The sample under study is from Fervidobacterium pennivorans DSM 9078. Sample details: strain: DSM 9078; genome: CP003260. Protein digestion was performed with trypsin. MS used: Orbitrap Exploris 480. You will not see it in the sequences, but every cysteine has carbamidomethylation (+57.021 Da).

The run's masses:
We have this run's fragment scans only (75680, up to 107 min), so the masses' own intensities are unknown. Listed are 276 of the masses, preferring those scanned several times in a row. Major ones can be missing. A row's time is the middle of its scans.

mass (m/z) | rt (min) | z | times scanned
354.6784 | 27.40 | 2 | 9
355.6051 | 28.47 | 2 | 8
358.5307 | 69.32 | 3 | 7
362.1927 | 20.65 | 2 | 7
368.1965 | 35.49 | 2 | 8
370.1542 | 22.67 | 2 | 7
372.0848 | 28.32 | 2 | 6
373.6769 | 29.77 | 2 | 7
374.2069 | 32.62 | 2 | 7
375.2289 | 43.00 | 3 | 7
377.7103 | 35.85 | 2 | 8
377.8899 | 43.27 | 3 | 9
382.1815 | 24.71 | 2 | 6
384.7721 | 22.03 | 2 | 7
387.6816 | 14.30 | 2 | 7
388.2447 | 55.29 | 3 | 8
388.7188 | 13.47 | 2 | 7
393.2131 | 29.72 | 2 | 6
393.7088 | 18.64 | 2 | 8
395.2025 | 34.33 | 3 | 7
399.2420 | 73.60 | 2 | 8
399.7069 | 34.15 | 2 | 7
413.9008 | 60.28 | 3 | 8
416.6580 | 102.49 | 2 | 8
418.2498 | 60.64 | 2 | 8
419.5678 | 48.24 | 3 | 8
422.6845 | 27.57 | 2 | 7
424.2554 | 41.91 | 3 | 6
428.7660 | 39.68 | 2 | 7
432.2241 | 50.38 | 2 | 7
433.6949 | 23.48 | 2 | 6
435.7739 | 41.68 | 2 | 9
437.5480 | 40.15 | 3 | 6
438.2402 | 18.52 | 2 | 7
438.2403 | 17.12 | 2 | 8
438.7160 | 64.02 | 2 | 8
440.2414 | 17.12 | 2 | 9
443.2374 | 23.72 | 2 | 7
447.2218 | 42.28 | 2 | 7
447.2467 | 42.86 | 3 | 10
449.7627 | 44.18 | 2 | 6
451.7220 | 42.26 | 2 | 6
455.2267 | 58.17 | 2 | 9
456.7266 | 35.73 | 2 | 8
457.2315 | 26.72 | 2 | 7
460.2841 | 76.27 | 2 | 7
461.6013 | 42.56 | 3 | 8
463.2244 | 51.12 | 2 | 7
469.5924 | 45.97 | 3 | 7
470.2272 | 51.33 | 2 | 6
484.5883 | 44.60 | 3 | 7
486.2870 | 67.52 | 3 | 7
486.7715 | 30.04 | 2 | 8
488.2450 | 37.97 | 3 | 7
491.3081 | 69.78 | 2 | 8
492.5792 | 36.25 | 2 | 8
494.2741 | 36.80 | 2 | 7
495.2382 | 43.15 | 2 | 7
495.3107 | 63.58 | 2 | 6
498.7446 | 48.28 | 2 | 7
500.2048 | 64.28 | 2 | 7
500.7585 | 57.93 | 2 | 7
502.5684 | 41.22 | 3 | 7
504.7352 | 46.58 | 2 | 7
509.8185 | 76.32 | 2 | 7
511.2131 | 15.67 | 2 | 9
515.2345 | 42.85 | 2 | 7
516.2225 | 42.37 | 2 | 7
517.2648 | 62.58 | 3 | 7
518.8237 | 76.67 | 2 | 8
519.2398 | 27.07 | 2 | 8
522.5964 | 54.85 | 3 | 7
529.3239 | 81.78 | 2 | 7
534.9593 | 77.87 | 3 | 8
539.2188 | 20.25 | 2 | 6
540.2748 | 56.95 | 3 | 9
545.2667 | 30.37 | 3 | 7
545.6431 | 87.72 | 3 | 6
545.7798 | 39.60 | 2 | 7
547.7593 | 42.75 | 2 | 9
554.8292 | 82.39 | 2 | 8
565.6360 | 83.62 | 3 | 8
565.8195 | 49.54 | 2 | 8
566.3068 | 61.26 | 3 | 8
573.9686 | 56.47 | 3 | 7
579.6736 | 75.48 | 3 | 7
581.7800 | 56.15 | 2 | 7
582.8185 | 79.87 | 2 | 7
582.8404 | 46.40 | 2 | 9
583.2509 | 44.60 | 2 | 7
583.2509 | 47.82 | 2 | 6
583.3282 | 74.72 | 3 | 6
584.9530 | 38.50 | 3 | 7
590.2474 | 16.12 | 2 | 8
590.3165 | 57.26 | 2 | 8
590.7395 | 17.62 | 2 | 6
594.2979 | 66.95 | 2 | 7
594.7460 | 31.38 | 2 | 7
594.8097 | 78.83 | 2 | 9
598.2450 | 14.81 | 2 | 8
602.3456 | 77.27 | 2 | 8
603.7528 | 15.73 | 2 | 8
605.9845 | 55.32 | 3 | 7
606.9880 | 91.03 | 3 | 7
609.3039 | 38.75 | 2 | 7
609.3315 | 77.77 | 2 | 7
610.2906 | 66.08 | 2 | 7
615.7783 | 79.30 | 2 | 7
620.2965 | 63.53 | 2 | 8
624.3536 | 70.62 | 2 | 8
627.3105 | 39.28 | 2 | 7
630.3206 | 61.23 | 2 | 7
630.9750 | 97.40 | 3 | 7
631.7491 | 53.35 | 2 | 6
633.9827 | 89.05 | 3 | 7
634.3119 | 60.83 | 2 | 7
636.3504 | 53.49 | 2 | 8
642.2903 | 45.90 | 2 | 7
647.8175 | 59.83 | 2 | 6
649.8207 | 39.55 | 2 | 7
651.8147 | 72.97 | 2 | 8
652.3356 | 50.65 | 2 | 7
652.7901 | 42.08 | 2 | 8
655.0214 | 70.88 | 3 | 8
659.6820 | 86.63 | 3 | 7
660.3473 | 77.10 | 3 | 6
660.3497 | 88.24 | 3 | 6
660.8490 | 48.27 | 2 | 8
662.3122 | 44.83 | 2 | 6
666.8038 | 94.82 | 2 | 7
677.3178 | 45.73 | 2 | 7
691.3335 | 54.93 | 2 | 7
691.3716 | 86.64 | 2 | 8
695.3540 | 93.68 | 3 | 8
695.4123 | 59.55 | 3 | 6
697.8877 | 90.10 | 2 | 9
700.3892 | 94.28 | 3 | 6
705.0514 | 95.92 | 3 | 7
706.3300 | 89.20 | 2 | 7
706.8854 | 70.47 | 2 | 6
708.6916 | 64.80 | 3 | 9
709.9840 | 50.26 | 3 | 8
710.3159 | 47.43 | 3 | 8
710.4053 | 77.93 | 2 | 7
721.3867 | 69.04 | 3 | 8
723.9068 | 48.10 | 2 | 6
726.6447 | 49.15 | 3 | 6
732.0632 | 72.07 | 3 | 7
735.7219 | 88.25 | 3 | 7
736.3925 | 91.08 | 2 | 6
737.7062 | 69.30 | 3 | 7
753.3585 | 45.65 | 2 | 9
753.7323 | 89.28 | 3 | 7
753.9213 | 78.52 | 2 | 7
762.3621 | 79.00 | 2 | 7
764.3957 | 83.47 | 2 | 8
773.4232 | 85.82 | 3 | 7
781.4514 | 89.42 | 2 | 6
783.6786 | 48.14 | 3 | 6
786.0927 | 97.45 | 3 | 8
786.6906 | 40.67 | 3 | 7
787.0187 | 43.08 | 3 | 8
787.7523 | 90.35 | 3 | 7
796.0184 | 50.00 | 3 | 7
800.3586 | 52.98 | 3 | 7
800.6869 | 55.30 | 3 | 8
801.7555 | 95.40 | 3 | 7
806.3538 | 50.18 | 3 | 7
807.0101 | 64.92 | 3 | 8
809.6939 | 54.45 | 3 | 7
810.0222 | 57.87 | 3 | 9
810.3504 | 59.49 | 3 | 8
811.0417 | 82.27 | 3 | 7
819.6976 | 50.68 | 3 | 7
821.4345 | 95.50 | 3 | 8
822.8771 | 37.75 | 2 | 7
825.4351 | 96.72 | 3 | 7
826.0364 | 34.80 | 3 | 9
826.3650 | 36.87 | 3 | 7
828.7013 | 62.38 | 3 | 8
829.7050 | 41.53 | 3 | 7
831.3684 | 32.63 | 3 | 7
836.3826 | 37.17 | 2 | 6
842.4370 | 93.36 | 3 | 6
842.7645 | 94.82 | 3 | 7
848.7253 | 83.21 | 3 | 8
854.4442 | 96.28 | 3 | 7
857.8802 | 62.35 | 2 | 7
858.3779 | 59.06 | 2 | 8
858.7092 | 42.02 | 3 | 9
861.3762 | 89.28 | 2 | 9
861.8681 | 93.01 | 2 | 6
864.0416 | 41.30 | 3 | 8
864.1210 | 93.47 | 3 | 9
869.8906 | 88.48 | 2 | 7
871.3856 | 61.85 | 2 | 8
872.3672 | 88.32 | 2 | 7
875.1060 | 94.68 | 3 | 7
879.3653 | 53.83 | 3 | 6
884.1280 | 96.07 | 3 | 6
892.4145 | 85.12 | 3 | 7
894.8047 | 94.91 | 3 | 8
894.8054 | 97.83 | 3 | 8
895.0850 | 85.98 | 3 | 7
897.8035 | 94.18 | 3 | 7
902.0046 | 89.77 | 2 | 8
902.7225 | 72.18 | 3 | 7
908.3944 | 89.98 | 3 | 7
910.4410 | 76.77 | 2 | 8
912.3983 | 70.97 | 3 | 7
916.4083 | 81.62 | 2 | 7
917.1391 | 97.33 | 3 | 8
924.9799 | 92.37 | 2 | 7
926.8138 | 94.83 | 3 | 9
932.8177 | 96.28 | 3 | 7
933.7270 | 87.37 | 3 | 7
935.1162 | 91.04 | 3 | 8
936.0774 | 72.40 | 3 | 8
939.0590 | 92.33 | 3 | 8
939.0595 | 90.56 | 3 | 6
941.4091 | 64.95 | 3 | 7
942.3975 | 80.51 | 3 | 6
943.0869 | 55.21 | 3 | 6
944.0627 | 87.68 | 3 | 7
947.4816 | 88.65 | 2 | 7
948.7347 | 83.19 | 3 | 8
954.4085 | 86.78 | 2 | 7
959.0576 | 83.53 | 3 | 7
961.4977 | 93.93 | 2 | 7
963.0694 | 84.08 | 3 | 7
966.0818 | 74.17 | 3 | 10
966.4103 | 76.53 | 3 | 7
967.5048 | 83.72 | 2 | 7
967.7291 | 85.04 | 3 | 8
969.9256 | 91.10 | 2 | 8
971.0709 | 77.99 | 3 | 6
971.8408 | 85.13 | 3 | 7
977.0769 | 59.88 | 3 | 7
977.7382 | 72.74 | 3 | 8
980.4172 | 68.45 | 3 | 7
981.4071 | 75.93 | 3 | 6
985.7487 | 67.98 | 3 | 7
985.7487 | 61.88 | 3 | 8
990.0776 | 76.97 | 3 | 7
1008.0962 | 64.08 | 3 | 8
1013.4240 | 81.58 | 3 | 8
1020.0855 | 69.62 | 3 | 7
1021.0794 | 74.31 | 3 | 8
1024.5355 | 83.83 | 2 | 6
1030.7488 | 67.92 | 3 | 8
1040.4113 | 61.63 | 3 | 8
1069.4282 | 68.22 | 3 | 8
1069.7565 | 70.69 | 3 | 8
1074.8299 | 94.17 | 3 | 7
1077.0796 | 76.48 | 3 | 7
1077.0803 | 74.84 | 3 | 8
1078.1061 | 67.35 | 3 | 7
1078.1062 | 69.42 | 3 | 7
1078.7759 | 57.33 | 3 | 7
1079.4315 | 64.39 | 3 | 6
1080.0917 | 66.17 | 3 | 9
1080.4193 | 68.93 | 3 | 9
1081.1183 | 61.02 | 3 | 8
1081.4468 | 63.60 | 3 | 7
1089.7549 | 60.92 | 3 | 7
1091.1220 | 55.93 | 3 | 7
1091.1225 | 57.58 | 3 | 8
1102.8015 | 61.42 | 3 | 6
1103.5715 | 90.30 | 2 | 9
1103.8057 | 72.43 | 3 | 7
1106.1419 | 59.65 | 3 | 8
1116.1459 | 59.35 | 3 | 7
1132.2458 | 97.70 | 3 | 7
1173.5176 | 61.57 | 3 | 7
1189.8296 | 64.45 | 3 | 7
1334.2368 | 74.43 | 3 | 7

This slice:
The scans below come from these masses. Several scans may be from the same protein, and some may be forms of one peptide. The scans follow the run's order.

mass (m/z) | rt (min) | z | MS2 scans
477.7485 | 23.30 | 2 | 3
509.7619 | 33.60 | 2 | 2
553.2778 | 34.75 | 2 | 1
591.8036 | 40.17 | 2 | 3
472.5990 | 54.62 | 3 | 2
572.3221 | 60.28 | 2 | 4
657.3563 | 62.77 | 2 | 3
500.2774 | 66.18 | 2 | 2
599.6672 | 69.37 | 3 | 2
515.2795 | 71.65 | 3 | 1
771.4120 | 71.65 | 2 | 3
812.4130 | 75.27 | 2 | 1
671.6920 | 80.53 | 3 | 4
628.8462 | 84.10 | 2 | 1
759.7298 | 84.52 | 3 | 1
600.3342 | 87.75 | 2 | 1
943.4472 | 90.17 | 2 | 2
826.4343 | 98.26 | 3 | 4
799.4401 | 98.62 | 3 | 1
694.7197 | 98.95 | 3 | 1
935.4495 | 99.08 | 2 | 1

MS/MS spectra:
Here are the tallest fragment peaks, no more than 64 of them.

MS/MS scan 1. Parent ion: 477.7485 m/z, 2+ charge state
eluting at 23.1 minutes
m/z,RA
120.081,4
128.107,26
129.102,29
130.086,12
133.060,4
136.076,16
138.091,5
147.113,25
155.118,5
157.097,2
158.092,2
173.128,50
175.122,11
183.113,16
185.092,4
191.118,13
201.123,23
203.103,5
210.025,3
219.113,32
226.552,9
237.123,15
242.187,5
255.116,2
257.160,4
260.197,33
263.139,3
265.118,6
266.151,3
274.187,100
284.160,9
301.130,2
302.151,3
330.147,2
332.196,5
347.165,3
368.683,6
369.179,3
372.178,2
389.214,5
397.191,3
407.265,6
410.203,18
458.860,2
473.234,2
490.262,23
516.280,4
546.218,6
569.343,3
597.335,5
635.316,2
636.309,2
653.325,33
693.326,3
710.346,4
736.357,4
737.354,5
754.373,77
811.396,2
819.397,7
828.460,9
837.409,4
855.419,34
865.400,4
Interpreted peaks:
y1	175.12
y2	274.19
y3	389.21
y4	490.26
y5	653.33
y6	754.37
y7	855.42
b2	201.12
y1-NH3	158.09
y2-NH3	257.16
y4-NH3	473.23
y4-NH3 2+	237.12
y5-H2O	635.32
y6-H2O	736.36
y6-H2O 2+	368.68
y6-NH3 2+	369.18
y7-H2O	837.41
b2-H2O	183.11
b3-H2O	284.16
a2	173.13
int TT-H2O	185.09
int TT	203.10
int TY	265.12
imm(Y)	136.08
What it could be:
1. VTTYTDVR (prob. 99%)
Source protein: S-layer protein (Ferpe_1923, H9UEM9)

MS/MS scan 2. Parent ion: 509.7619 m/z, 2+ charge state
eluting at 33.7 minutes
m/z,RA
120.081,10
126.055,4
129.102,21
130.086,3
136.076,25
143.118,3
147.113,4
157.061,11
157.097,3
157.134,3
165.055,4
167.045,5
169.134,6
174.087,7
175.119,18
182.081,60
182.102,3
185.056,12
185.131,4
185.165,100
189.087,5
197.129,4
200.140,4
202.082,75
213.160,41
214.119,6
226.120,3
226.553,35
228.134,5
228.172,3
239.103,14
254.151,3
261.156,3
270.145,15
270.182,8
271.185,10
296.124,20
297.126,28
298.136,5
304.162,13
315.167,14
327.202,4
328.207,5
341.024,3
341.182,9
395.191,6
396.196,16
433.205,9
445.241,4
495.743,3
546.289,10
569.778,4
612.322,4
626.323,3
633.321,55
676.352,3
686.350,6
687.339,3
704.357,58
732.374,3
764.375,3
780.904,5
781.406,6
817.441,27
Interpreted peaks:
y1	175.12
y2	304.16
y3	433.21
y4	546.29
y5	633.32
y6	704.36
y7	817.44
b2	202.08
b3	315.17
y6-H2O	686.35
b2-NH3	185.06
a2	174.09
What it could be:
1. SNLASLEER (prob. 99%)
Source protein: S-layer protein (Ferpe_1923, H9UEM9)

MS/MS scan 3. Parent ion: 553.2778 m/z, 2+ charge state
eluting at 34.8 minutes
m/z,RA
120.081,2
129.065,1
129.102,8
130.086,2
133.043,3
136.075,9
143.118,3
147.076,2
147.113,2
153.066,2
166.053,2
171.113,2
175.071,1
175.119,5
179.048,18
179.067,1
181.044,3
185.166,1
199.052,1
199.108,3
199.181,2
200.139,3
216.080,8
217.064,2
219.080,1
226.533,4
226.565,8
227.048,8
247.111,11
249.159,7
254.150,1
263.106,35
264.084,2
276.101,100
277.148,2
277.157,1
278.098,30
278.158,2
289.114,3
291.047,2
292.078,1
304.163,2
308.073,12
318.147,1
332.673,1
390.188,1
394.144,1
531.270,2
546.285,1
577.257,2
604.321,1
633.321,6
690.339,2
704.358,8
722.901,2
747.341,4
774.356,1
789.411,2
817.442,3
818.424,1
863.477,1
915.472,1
Against scan 2, this peptide measures about 87.03 Da heavier. The peaks in common include scan 2's y1, y2, y4, y5, y6 and y7. Moved by the same mass: that scan's b2 to 289.11 (b3 here).
Interpreted peaks:
y1	175.12
y2	304.16
y4	546.29
y5	633.32
y6	704.36
y7	817.44
b2	175.07
b3	289.11
a2	147.08
What it could be:
1. SSNLASLEER (prob. 90%)
Source protein: S-layer protein (Ferpe_1923, H9UEM9)

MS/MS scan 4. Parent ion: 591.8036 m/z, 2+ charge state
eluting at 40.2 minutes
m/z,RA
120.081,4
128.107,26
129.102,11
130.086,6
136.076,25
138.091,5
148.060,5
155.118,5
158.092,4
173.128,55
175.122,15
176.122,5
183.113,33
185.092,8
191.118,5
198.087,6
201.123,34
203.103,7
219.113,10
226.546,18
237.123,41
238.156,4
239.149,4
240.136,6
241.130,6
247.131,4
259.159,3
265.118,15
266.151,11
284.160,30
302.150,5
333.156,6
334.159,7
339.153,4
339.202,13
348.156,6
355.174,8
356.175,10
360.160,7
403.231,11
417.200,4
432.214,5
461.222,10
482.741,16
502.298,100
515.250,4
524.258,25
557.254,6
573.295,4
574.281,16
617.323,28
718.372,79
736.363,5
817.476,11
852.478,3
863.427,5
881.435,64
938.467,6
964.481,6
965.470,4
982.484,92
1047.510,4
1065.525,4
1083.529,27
Relative to scan 1, the neutral mass is about 228.11 Da heavier. The peaks in common include that scan's b2. Moved by the same mass: scan 1's y1 to 403.23 (y3 here), y2 to 502.30 (y4 here), y3 to 617.32 (y5 here), y4 to 718.37 (y6 here), y5 to 881.44 (y7 here).
Interpreted peaks:
y1	148.06
y2	247.13
y3	403.23
y4	502.30
y5	617.32
y6	718.37
y7	881.44
y8	982.48
y9	1083.53
b2	201.12
y7-H2O	863.43
y7-H2O 2+	432.21
y8-H2O	964.48
y8-H2O 2+	482.74
y9-H2O	1065.53
b2-H2O	183.11
b3-H2O	284.16
a2	173.13
int TT-H2O	185.09
int TT	203.10
int TY-CO	237.12
int TY	265.12
imm(Y)	136.08
What it could be:
1. VTTYTDVRVE (prob. 99%)
Source protein: S-layer protein (Ferpe_1923, H9UEM9)

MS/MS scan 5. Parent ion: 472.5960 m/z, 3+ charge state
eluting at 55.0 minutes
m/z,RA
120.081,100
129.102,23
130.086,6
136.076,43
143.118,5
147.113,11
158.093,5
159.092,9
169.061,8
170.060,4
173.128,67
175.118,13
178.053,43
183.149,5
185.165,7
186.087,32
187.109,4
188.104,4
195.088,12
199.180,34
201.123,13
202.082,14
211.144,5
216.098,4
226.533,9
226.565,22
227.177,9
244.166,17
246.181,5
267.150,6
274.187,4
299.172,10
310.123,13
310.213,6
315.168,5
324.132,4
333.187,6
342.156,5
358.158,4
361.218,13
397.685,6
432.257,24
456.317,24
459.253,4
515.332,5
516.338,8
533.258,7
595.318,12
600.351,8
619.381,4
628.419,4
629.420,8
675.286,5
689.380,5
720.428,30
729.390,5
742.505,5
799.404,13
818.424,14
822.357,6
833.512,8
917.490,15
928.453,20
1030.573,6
Interpreted peaks:
y1	147.11
y6	689.38
y7	818.42
y8	917.49
y8 2+	459.25
y9	1030.57
b2	201.12
y1-H2O	129.10
y1-NH3	130.09
y3-H2O	315.17
a2	173.13
What it could be:
1. SLGQIVEEVKADK (prob. 90%)
Source protein: S-layer protein (Ferpe_1923, H9UEM9)

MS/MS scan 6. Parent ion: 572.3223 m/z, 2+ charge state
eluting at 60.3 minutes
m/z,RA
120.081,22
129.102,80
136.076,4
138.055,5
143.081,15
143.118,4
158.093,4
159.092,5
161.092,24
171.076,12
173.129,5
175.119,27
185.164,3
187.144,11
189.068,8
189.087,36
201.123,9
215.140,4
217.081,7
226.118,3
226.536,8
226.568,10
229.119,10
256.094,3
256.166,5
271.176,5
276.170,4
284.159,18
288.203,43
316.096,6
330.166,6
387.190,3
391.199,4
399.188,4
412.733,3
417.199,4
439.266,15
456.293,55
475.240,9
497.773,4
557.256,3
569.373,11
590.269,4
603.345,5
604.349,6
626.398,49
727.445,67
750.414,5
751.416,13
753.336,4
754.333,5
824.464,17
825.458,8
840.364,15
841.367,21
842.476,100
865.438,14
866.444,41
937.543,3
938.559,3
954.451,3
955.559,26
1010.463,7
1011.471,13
Interpreted peaks:
y1	175.12
y2	288.20
y4	456.29
y5	569.37
y6	626.40
y7	727.45
y8	842.48
y9	955.56
b2	189.09
b4	417.20
y1-NH3	158.09
y2-NH3	271.18
y4-NH3	439.27
y8-H2O	824.46
y8-H2O 2+	412.73
y9-H2O	937.54
b2-H2O	171.08
b3-H2O	284.16
b4-H2O	399.19
b6-H2O	557.26
a2	161.09
int TI-CO	187.14
int ID-CO	201.12
int TI	215.14
int DT	217.08
int ID	229.12
int TID	330.17
int IDTG	387.19
What it could be:
1. STIDTGLPAIR (prob. 50%)
2. STIDTGLPALR (prob. 50%)
Source protein: S-layer protein (Ferpe_1923, H9UEM9)

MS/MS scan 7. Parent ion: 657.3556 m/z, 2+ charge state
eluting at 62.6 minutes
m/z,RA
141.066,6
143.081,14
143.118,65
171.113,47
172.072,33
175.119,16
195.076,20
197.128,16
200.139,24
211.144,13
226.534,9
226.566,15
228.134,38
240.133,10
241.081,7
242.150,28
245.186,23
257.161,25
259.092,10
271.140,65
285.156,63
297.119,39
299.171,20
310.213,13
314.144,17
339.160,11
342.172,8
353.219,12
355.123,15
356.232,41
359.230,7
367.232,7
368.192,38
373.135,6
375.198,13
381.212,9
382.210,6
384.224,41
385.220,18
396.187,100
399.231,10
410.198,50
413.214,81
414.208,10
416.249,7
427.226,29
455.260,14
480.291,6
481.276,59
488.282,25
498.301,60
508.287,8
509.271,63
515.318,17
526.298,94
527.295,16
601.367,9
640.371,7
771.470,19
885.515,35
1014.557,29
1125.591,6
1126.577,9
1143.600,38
Interpreted peaks:
y1	175.12
y3	375.20
y4	488.28
y5	601.37
y7	771.47
y8	885.52
y9	1014.56
y10	1143.60
b2	171.11
y6-H2O	640.37
y10-H2O	1125.59
y10-NH3	1126.58
a2	143.12
What it could be:
1. AVEENLGILAER (prob. 99%)
Source protein: S-layer protein (Ferpe_1923, H9UEM9)

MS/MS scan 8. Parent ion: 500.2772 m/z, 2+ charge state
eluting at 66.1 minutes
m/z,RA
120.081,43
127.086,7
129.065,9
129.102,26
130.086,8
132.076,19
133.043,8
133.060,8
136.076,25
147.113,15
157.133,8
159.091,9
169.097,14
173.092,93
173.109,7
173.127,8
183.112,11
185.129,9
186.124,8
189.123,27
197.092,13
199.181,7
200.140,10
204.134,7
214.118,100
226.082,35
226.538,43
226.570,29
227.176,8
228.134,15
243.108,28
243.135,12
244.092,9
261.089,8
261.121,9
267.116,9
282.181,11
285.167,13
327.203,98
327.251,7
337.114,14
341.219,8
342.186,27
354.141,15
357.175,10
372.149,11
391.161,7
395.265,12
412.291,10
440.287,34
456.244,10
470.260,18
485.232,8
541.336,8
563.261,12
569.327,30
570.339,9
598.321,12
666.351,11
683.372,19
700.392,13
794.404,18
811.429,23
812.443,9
Interpreted peaks:
y2	189.12
b2	214.12
b3	327.20
b4	440.29
b5	569.33
b6	683.37
b7	811.43
b2-NH3	197.09
b6-NH3	666.35
b7-NH3	794.40
a2	186.12
a4	412.29
a5	541.34
int NLL	341.22
int ENQ-H2O	354.14
int LEN	357.18
int ENQ	372.15
int NLLE	470.26
int LENQ	485.23
What it could be:
1. VNLLENQVA (prob. 99%)
Source protein: S-layer protein (Ferpe_1923, H9UEM9)

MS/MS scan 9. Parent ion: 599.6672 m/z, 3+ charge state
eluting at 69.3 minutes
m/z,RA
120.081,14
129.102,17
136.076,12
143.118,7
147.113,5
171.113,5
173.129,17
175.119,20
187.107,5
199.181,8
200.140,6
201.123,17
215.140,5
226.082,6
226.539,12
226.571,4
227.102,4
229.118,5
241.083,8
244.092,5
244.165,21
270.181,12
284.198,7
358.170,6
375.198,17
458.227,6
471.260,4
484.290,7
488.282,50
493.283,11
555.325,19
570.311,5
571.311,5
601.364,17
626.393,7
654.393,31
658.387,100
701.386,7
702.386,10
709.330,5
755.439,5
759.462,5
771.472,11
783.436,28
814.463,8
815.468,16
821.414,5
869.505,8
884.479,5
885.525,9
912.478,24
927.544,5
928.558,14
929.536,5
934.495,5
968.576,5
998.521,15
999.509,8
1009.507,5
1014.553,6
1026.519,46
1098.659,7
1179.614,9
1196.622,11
Against scan 7, this peptide measures about 483.28 Da heavier. The peaks in common include that scan's y1, y3, y4, y5, y7 and y9. Moved by the same mass: that scan's b2 to 654.39 (b6 here).
Interpreted peaks:
y1	175.12
y3	375.20
y4	488.28
y5	601.36
y6	658.39
y7	771.47
y9	1014.55
b4	484.29
b5	555.33
b6	654.39
b7	783.44
b8	912.48
b9	1026.52
b10 2+	570.31
b11	1196.62
y3-NH3	358.17
y4-NH3	471.26
b2-NH3 2+	120.08
a7	755.44
a8	884.48
a9	998.52
int AV-CO	143.12
int AV	171.11
int VE-CO	201.12
int EN-H2O	226.08
int VE	229.12
int EN	244.09
int LGI	284.20
What it could be:
1. VRVEAVEENLGILAER (prob. 99%)
Source protein: S-layer protein (Ferpe_1923, H9UEM9)

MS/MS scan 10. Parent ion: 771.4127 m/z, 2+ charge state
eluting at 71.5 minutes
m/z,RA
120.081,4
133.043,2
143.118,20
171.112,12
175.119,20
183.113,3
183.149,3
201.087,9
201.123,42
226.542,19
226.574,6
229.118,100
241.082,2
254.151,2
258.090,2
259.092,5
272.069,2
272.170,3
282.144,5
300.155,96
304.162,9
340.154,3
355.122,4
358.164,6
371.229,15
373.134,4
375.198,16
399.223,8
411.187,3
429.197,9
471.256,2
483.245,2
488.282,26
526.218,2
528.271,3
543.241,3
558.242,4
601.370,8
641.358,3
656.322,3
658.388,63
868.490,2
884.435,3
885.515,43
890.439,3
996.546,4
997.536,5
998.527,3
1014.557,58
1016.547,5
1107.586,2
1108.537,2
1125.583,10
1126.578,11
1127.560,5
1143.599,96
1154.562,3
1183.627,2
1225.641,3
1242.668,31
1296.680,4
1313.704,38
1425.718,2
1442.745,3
Compared with scan 7, the neutral mass is about 228.11 Da heavier. Shared peaks include scan 7's y1, y3, y4, y5, y8, y9 and y10. Moved by the same mass: that scan's b2 to 399.22 (b4 here).
Interpreted peaks:
y1	175.12
y2	304.16
y3	375.20
y4	488.28
y5	601.37
y6	658.39
y8	885.52
y9	1014.56
y10	1143.60
y11	1242.67
y12	1313.70
y13	1442.75
b2	229.12
b3	300.16
b4	399.22
b5	528.27
b8	884.44
y4-NH3	471.26
y6-NH3	641.36
y8-NH3	868.49
y9-H2O	996.55
y9-NH3	997.54
y10-H2O	1125.58
y10-NH3	1126.58
y11-NH3	1225.64
y12-NH3	1296.68
y13-NH3	1425.72
b3-H2O	282.14
a2	201.12
a4	371.23
int AV-CO	143.12
int AV	171.11
int EA	201.09
int EE-H2O	241.08
int EE	259.09
int EEN-H2O	355.12
int EEN	373.13
int EAVE	429.20
What it could be:
1. VEAVEENLGILAER (prob. 99%)
Source protein: S-layer protein (Ferpe_1923, H9UEM9)

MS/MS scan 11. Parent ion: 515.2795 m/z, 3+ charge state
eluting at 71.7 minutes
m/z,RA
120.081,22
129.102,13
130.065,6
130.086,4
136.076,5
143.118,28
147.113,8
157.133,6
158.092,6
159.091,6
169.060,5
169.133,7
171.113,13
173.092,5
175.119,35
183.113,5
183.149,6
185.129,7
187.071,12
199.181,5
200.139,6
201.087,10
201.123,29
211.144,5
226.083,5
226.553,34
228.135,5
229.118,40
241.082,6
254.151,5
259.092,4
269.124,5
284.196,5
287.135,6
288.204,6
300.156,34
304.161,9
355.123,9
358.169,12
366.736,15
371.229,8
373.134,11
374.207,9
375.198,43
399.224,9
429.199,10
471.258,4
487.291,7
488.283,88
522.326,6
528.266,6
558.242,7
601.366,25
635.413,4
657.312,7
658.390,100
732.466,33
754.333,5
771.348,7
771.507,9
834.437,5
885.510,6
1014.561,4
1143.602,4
Interpreted peaks:
y1	175.12
y2	304.16
y3	375.20
y4	488.28
y5	601.37
y6	658.39
y8	885.51
y9	1014.56
y10	1143.60
b2	229.12
b3	300.16
b4	399.22
b5	528.27
b6	657.31
b7	771.35
y1-NH3	158.09
y2-NH3	287.14
y3-NH3	358.17
y4-NH3	471.26
a2	201.12
a4	371.23
int AV-CO	143.12
int LA-CO	157.13
int AV	171.11
int EA-CO	173.09
int LA	185.13
int NL-CO	200.14
int EA	201.09
int NL	228.14
int EE-H2O	241.08
int EE	259.09
int LGI	284.20
int EEN-H2O	355.12
int EEN	373.13
int EAVE	429.20
What it could be:
1. VEAVEENLGILAER selected as M+2 (prob. 99%)
Source protein: S-layer protein (Ferpe_1923, H9UEM9)

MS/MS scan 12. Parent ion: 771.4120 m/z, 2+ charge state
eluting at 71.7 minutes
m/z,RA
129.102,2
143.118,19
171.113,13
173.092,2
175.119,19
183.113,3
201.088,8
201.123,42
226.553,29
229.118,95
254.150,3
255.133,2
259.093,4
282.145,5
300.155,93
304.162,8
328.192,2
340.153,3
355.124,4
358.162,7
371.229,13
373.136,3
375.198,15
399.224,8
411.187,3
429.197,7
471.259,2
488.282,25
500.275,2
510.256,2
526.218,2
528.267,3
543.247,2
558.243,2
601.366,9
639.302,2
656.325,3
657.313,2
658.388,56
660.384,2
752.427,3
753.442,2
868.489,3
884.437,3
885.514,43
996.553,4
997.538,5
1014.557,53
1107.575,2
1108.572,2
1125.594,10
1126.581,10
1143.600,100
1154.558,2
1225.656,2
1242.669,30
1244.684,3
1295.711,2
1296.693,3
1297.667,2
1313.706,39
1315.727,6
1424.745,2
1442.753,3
The same precursor as scan 10 and at about the same time. Recurring here: that scan's y5, y6, y8, y9, y10, y11, y12 and y13.
Interpreted peaks:
y1	175.12
y2	304.16
y3	375.20
y4	488.28
y5	601.37
y6	658.39
y8	885.51
y9	1014.56
y10	1143.60
y11	1242.67
y12	1313.71
y13	1442.75
b2	229.12
b3	300.16
b4	399.22
b5	528.27
b6	657.31
b8	884.44
y4-NH3	471.26
y8-NH3	868.49
y9-H2O	996.55
y9-NH3	997.54
y10-H2O	1125.59
y10-NH3	1126.58
y13-H2O	1424.75
b3-H2O	282.15
b5-H2O	510.26
b6-H2O	639.30
a2	201.12
a4	371.23
a5	500.28
int AV-CO	143.12
int AV	171.11
int EA-CO	173.09
int EA	201.09
int EE	259.09
int VEE-H2O	340.15
int EEN-H2O	355.12
int VEE	358.16
int EEN	373.14
int EAVE	429.20
What it could be:
1. VEAVEENLGILAER (prob. 99%)
Source protein: S-layer protein (Ferpe_1923, H9UEM9)

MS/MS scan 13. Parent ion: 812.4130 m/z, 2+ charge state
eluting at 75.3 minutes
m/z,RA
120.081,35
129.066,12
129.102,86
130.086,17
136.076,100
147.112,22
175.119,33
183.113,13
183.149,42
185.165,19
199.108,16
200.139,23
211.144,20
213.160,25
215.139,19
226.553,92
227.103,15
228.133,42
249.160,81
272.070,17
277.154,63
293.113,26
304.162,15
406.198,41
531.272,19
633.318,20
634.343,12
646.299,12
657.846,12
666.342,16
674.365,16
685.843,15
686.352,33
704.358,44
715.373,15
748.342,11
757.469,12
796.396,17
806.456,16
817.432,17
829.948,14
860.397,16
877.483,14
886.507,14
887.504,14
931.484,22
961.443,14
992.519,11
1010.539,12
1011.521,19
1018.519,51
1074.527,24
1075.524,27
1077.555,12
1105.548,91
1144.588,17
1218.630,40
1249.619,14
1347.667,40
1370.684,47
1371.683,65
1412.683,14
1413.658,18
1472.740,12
Against scan 3, this peptide measures about 518.27 Da heavier. The peaks in common include that scan's y1, y2, y5, y6 and y7.
Interpreted peaks:
y1	175.12
y2	304.16
y5	633.32
y6	704.36
y7	817.43
y8	931.48
y9	1018.52
y10	1105.55
y11	1218.63
y12	1347.67
b2	277.15
b3	406.20
y6-H2O	686.35
a2	249.16
imm(Y)	136.08
What it could be:
1. LYELSSNLASLEER (prob. 99%)
Source protein: S-layer protein (Ferpe_1923, H9UEM9)

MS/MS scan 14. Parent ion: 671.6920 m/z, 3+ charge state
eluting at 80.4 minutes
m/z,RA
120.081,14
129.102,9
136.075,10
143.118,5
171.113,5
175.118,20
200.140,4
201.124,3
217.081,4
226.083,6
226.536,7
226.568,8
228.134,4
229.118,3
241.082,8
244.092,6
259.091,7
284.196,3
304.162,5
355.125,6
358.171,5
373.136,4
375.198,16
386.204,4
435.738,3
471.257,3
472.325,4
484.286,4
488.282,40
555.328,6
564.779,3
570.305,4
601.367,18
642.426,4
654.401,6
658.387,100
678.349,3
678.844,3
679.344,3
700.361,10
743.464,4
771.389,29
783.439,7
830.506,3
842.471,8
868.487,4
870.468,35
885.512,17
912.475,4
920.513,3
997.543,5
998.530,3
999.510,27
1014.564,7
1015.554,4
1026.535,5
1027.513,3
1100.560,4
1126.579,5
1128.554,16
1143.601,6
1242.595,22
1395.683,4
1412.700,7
Compared with scan 9, this peptide measures about 216.07 Da heavier. Shared peaks include scan 9's y1, y3, y4, y5, y6 and y9. Shifted by that mass: that scan's b4 to 700.36 (b6 here), b6 to 870.47 (b8 here), b7 to 999.51 (b9 here), b8 to 1128.55 (b10 here), b9 to 1242.60 (b11 here).
Interpreted peaks:
y1	175.12
y2	304.16
y3	375.20
y4	488.28
y5	601.37
y6	658.39
y8	885.51
y9	1014.56
y10	1143.60
b2	217.08
b6	700.36
b7 2+	386.20
b8	870.47
b8 2+	435.74
b9	999.51
b10	1128.55
b10 2+	564.78
b11	1242.60
b12 2+	678.35
b13	1412.70
y3-NH3	358.17
y4-NH3	471.26
y8-NH3	868.49
y10-NH3	1126.58
b13-NH3	1395.68
a8	842.47
a10	1100.56
int AV-CO	143.12
int AV	171.11
int NL-CO	200.14
int VE-CO	201.12
int EN-H2O	226.08
int NL	228.13
int VE	229.12
int EE-H2O	241.08
int EN	244.09
int EE	259.09
int LGI	284.20
int EEN-H2O	355.13
int EEN	373.14
int VRVE	484.29
What it could be:
1. TDVRVEAVEENLGILAER (prob. 99%)
Source protein: S-layer protein (Ferpe_1923, H9UEM9)

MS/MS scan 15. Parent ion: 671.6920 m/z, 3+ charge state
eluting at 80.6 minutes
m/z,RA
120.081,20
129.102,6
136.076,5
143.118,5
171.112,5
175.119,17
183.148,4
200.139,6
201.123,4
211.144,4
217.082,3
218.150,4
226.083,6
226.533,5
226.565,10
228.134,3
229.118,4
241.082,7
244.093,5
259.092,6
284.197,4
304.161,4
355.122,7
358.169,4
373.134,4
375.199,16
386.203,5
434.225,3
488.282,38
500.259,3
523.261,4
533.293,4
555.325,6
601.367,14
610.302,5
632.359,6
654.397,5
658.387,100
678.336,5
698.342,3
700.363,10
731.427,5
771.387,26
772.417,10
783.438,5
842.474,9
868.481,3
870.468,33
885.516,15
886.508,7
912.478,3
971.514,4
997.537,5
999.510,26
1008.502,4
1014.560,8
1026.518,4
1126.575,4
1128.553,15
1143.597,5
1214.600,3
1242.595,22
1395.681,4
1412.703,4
The same precursor as scan 14 and at about the same time. Shared peaks include scan 14's y2, y3, y4, y5, y6, y8, y9 and y10.
Interpreted peaks:
y1	175.12
y2	304.16
y3	375.20
y4	488.28
y5	601.37
y6	658.39
y8	885.52
y9	1014.56
y10	1143.60
b2	217.08
b6	700.36
b7 2+	386.20
b8	870.47
b9	999.51
b9 2+	500.26
b10	1128.55
b11	1242.60
b13	1412.70
y3-NH3	358.17
y8-NH3	868.48
y9-NH3	997.54
y10-NH3	1126.58
b13-NH3	1395.68
b13-NH3 2+	698.34
a8	842.47
a9	971.51
a11	1214.60
int AV-CO	143.12
int AV	171.11
int NL-CO	200.14
int VE-CO	201.12
int EN-H2O	226.08
int NL	228.13
int VE	229.12
int EE-H2O	241.08
int EN	244.09
int EE	259.09
int LGI	284.20
int EEN-H2O	355.12
int EEN	373.13
What it could be:
1. TDVRVEAVEENLGILAER (prob. 99%)
Source protein: S-layer protein (Ferpe_1923, H9UEM9)

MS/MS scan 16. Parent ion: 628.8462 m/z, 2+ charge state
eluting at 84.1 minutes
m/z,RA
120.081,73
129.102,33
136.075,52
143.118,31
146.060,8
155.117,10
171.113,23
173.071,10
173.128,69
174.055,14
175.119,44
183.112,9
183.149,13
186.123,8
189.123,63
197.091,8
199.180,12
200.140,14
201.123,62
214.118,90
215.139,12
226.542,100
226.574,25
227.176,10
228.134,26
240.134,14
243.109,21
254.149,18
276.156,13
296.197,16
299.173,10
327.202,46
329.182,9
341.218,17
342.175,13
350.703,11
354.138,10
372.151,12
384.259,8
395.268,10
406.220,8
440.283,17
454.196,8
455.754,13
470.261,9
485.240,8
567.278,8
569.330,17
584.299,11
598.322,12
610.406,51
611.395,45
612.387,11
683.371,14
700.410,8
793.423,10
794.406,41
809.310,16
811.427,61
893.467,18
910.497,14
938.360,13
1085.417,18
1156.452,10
Against scan 8, this peptide measures about 257.14 Da heavier. The peaks in common include that scan's b2, b3, b4, b5, b6 and b7.
Interpreted peaks:
y2	189.12
y3	276.16
b2	214.12
b3	327.20
b4	440.28
b5	569.33
b6	683.37
b7	811.43
b8	910.50
y2-H2O	171.11
y4-H2O	329.18
b2-NH3	197.09
b7-H2O	793.42
b7-NH3	794.41
b8-NH3	893.47
a2	186.12
int QVA	299.17
int NLL	341.22
int NQV	342.18
int ENQ-H2O	354.14
int ENQ	372.15
int NLLE	470.26
What it could be:
1. VNLLENQVASLG (prob. 99%)
Source protein: S-layer protein (Ferpe_1923, H9UEM9)

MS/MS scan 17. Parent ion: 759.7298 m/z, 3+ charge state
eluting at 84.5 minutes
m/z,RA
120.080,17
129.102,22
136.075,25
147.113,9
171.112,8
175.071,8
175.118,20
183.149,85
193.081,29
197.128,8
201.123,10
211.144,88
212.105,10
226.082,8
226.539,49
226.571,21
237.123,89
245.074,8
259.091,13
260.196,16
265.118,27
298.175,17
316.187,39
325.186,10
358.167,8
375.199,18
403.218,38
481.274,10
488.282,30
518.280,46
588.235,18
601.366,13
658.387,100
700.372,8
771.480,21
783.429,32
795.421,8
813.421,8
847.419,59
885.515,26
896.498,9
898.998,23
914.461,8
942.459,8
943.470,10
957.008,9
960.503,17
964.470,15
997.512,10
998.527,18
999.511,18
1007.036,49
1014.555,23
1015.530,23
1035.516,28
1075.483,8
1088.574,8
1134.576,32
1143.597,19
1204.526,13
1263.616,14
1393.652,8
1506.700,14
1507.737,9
Compared with scan 14, this peptide measures about 264.11 Da heavier. Recurring here: that scan's y1, y3, y4, y5, y6, y8, y9 and y10. Shifted by that mass: that scan's b6 to 964.47 (b8 here), b8 to 1134.58 (b10 here), b9 to 1263.62 (b11 here), b11 to 1506.70 (b13 here).
Interpreted peaks:
y1	175.12
y3	375.20
y4	488.28
y5	601.37
y6	658.39
y7	771.48
y8	885.52
y9	1014.56
y10	1143.60
y16 2+	899.00
y18 2+	1007.04
y19 2+	1088.57
b2	265.12
b8	964.47
b9	1035.52
b10	1134.58
b11	1263.62
b13	1506.70
y3-NH3	358.17
y18-NH3 2+	998.53
b17-NH3 2+	943.47
a2	237.12
int AV	171.11
int EE	259.09
imm(Y)	136.08
What it could be:
1. TYTDVRVEAVEENLGILAER (prob. 99%)
Source protein: S-layer protein (Ferpe_1923, H9UEM9)

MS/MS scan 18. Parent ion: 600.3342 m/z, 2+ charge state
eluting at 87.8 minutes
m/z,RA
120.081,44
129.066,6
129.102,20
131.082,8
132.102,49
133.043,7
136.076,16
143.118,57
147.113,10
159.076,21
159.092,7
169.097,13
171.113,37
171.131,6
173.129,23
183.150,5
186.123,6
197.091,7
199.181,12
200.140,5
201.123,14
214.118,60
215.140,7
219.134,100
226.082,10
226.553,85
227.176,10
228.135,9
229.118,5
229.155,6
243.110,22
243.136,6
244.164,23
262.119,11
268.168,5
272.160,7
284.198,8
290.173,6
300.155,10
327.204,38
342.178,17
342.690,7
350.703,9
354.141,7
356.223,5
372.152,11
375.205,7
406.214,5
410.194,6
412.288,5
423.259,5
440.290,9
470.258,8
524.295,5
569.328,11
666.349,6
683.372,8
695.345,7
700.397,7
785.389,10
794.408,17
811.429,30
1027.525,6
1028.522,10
Against scan 16, this peptide measures about 57.02 Da lighter. Shared peaks include that scan's b2, b3, b4, b5, b6 and b7. Shifted by that mass: scan 16's y2 to 132.10 (y1 here), y3 to 219.13 (y2 here).
Interpreted peaks:
y1	132.10
y2	219.13
y3	290.17
b2	214.12
b3	327.20
b4	440.29
b5	569.33
b6	683.37
b7	811.43
y2-H2O	201.12
y3-H2O	272.16
b2-NH3	197.09
b4-NH3	423.26
b6-NH3	666.35
b7-NH3	794.41
a2	186.12
a4	412.29
int NQV	342.18
int ENQ-H2O	354.14
int ENQ	372.15
int NLLE	470.26
What it could be:
1. VNLLENQVASL (prob. 99%)
Source protein: S-layer protein (Ferpe_1923, H9UEM9)

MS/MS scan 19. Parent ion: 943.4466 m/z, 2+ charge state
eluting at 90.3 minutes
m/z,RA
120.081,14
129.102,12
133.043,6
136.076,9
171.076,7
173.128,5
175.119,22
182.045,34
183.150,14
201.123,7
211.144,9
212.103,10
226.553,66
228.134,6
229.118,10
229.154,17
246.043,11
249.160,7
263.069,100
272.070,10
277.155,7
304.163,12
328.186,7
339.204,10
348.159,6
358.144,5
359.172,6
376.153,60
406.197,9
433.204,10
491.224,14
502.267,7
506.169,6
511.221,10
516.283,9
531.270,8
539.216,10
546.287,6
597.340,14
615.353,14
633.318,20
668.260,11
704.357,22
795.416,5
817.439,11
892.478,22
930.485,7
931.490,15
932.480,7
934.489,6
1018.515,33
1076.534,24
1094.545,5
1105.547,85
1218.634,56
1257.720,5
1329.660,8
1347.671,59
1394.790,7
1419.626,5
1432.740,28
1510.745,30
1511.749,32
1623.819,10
Against scan 13, this peptide measures about 262.07 Da heavier. The peaks in common include scan 13's y5, y6, y7, y8, y9, y10, y11 and y12. Shifted by that mass: scan 13's b2 to 539.22 (b4 here), b3 to 668.26 (b5 here).
Interpreted peaks:
y1	175.12
y2	304.16
y3	433.20
y4	546.29
y5	633.32
y6	704.36
y7	817.44
y8	931.49
y9	1018.52
y10	1105.55
y11	1218.63
y12	1347.67
y13	1510.75
y14	1623.82
b2	263.07
b3	376.15
b4	539.22
b5	668.26
y12-H2O	1329.66
b3-H2O	358.14
a3	348.16
a4	511.22
int LS-CO	173.13
int LS	201.12
int NL	228.13
int LY-CO	249.16
int LY	277.16
int LYE	406.20
imm(Y)	136.08
y13 isotope	1511.75
What it could be:
1. DM(ox)LYELSSNLASLEER (prob. 99%)
Source protein: S-layer protein (Ferpe_1923, H9UEM9)

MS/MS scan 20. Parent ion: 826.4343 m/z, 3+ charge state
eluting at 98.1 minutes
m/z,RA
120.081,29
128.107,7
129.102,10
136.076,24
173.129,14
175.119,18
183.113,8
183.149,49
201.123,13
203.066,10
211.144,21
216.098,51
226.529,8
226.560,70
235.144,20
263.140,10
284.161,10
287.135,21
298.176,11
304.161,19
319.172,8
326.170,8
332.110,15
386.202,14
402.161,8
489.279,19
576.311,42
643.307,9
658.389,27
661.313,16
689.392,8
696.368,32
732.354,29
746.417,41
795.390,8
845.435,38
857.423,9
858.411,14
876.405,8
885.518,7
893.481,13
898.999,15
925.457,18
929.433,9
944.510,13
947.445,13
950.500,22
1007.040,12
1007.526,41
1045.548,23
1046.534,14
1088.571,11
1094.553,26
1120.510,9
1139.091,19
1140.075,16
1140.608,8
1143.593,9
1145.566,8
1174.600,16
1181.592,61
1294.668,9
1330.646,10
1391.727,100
Relative to scan 17, this peptide measures about 200.11 Da heavier. Recurring here: scan 17's y1, y6, y8, y10, y16 2+, y18 2+ and y19 2+.
Interpreted peaks:
y1	175.12
y2	304.16
y6	658.39
y8	885.52
y10	1143.59
y16 2+	899.00
y18 2+	1007.04
y19 2+	1088.57
y20 2+	1139.09
b2	201.12
y2-NH3	287.14
b2-H2O	183.11
b3-H2O	284.16
a2	173.13
imm(Y)	136.08
What it could be:
1. VTTYTDVRVEAVEENLGILAER (prob. 90%)
Source protein: S-layer protein (Ferpe_1923, H9UEM9)

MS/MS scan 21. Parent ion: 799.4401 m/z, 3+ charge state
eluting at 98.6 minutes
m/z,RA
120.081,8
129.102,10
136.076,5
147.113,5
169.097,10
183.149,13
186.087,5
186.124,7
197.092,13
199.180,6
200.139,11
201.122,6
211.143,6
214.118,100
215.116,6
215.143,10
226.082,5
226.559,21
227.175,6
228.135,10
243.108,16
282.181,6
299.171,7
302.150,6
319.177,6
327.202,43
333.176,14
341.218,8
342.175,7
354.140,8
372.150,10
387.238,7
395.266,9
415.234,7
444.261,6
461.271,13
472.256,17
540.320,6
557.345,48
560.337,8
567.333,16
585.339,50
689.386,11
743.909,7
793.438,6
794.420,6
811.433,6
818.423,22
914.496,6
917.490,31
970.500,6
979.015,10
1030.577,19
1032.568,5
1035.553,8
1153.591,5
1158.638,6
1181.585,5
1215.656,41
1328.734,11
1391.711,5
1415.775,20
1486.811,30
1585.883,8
Against scan 5, this peptide measures about 980.53 Da heavier. Recurring here: scan 5's y1, y6, y7, y8 and y9.
Interpreted peaks:
y1	147.11
y3	333.18
y4	461.27
y5	560.34
y6	689.39
y7	818.42
y8	917.49
y9	1030.58
y10	1158.64
y11	1215.66
y12	1328.73
y13	1415.78
y14	1486.81
y14 2+	743.91
y15	1585.88
y15 2+	793.44
y17 2+	914.50
y18 2+	979.02
y19 2+	1035.55
b2	214.12
b3	327.20
b7	811.43
b19 2+	1032.57
y1-H2O	129.10
y18-NH3 2+	970.50
b2-NH3	197.09
a2	186.12
int GQ	186.09
int LL-CO	199.18
int KA	200.14
int SL	201.12
int NQ-CO	215.12
int LL	227.18
int NL	228.14
int NQ	243.11
int QVA	299.17
int NLL	341.22
int NQV	342.18
int ENQ-H2O	354.14
int ENQ	372.15
What it could be:
1. VNLLENQVASLGQIVEEVKADK (prob. 99%)
Source protein: S-layer protein (Ferpe_1923, H9UEM9)

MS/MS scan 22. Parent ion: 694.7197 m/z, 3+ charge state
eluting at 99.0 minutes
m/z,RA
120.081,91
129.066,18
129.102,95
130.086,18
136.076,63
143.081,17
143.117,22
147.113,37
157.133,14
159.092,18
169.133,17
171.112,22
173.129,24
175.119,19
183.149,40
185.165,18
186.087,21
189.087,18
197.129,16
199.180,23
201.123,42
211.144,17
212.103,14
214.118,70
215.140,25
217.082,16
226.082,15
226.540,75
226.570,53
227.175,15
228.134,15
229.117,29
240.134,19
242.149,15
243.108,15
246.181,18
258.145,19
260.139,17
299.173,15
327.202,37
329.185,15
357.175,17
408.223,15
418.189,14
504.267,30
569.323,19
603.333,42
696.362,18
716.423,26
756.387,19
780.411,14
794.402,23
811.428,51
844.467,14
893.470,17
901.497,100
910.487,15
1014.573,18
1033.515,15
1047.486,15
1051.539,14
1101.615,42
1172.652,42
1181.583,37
Compared with scan 21, this peptide measures about 314.16 Da lighter. Shared peaks include scan 21's b2, b3, b7 and y1. Shifted by that mass: scan 21's y5 to 246.18 (y2 here), y7 to 504.27 (y4 here), y8 to 603.33 (y5 here), y9 to 716.42 (y6 here), y10 to 844.47 (y7 here).
Interpreted peaks:
y1	147.11
y2	246.18
y4	504.27
y5	603.33
y6	716.42
y7	844.47
y8	901.50
y9	1014.57
y10	1101.62
y11	1172.65
b2	214.12
b3	327.20
b5	569.32
b7	811.43
b8	910.49
y1-H2O	129.10
y1-NH3	130.09
b7-NH3	794.40
b8-NH3	893.47
b10-NH3	1051.54
int VAS-H2O	240.13
int VAS	258.15
int QVA	299.17
int LEN	357.18
What it could be:
1. VNLLENQVASLGQIVEEVK (prob. 99%)
Source protein: S-layer protein (Ferpe_1923, H9UEM9)

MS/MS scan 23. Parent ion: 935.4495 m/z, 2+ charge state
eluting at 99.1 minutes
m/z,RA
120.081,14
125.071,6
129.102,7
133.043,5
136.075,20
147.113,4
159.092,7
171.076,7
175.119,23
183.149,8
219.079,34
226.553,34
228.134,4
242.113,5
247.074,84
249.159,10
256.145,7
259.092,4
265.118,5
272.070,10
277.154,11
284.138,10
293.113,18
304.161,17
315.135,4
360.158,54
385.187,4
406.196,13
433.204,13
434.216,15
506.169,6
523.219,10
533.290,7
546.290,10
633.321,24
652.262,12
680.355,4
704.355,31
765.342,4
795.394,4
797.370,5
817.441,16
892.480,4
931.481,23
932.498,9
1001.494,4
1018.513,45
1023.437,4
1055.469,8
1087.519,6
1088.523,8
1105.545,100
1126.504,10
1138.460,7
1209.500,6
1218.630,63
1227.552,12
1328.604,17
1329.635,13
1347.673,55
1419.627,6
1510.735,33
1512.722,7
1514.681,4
Relative to scan 19, the neutral mass is about 15.99 Da lighter. The peaks in common include scan 19's y6, y7, y8, y9, y10, y11, y12 and y13. Shifted by that mass: that scan's b2 to 247.07, b3 to 360.16, b4 to 523.22, b5 to 652.26.
Interpreted peaks:
y1	175.12
y2	304.16
y3	433.20
y4	546.29
y5	633.32
y6	704.36
y7	817.44
y8	931.48
y9	1018.51
y10	1105.55
y11	1218.63
y12	1347.67
y13	1510.74
b2	247.07
b3	360.16
b4	523.22
b5	652.26
b6	765.34
y9-NH3	1001.49
y10-NH3	1088.52
a2	219.08
int NL	228.13
int LY-CO	249.16
int EE	259.09
int YE-CO	265.12
int LY	277.15
int YE	293.11
int LYE	406.20
imm(Y)	136.08
What it could be:
1. DMLYELSSNLASLEER (prob. 99%)
Source protein: S-layer protein (Ferpe_1923, H9UEM9)

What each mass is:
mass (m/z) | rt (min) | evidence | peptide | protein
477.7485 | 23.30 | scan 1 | VTTYTDVR | S-layer protein (H9UEM9)
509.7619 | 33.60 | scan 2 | SNLASLEER | S-layer protein (H9UEM9)
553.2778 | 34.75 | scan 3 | SSNLASLEER | S-layer protein (H9UEM9)
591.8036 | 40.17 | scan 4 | VTTYTDVRVE | S-layer protein (H9UEM9)
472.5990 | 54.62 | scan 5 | SLGQIVEEVKADK | S-layer protein (H9UEM9)
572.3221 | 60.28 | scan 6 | STIDTGLPAIR (I or L uncertain) | S-layer protein (H9UEM9)
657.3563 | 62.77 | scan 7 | AVEENLGILAER | S-layer protein (H9UEM9)
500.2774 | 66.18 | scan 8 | VNLLENQVA | S-layer protein (H9UEM9)
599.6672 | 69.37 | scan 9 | VRVEAVEENLGILAER | S-layer protein (H9UEM9)
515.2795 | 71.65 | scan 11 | VEAVEENLGILAER selected as M+2 | S-layer protein (H9UEM9)
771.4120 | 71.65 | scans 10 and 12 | VEAVEENLGILAER | S-layer protein (H9UEM9)
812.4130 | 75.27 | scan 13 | LYELSSNLASLEER | S-layer protein (H9UEM9)
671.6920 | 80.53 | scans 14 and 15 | TDVRVEAVEENLGILAER | S-layer protein (H9UEM9)
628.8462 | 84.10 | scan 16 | VNLLENQVASLG | S-layer protein (H9UEM9)
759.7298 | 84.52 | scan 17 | TYTDVRVEAVEENLGILAER | S-layer protein (H9UEM9)
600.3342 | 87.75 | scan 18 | VNLLENQVASL | S-layer protein (H9UEM9)
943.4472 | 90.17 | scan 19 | DM(ox)LYELSSNLASLEER | S-layer protein (H9UEM9)
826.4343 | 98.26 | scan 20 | VTTYTDVRVEAVEENLGILAER | S-layer protein (H9UEM9)
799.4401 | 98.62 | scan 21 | VNLLENQVASLGQIVEEVKADK | S-layer protein (H9UEM9)
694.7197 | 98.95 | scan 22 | VNLLENQVASLGQIVEEVK | S-layer protein (H9UEM9)
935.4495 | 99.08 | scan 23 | DMLYELSSNLASLEER | S-layer protein (H9UEM9)

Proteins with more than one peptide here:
- Scans 1, 2, 3, 4, 5, 6, 7, 8, 9, 10, 11, 12, 13, 14, 15, 16, 17, 18, 19, 20, 21, 22 and 23: 19 peptides of S-layer protein (Ferpe_1923, H9UEM9). These scans cover residues 310-380 of its 429 residues.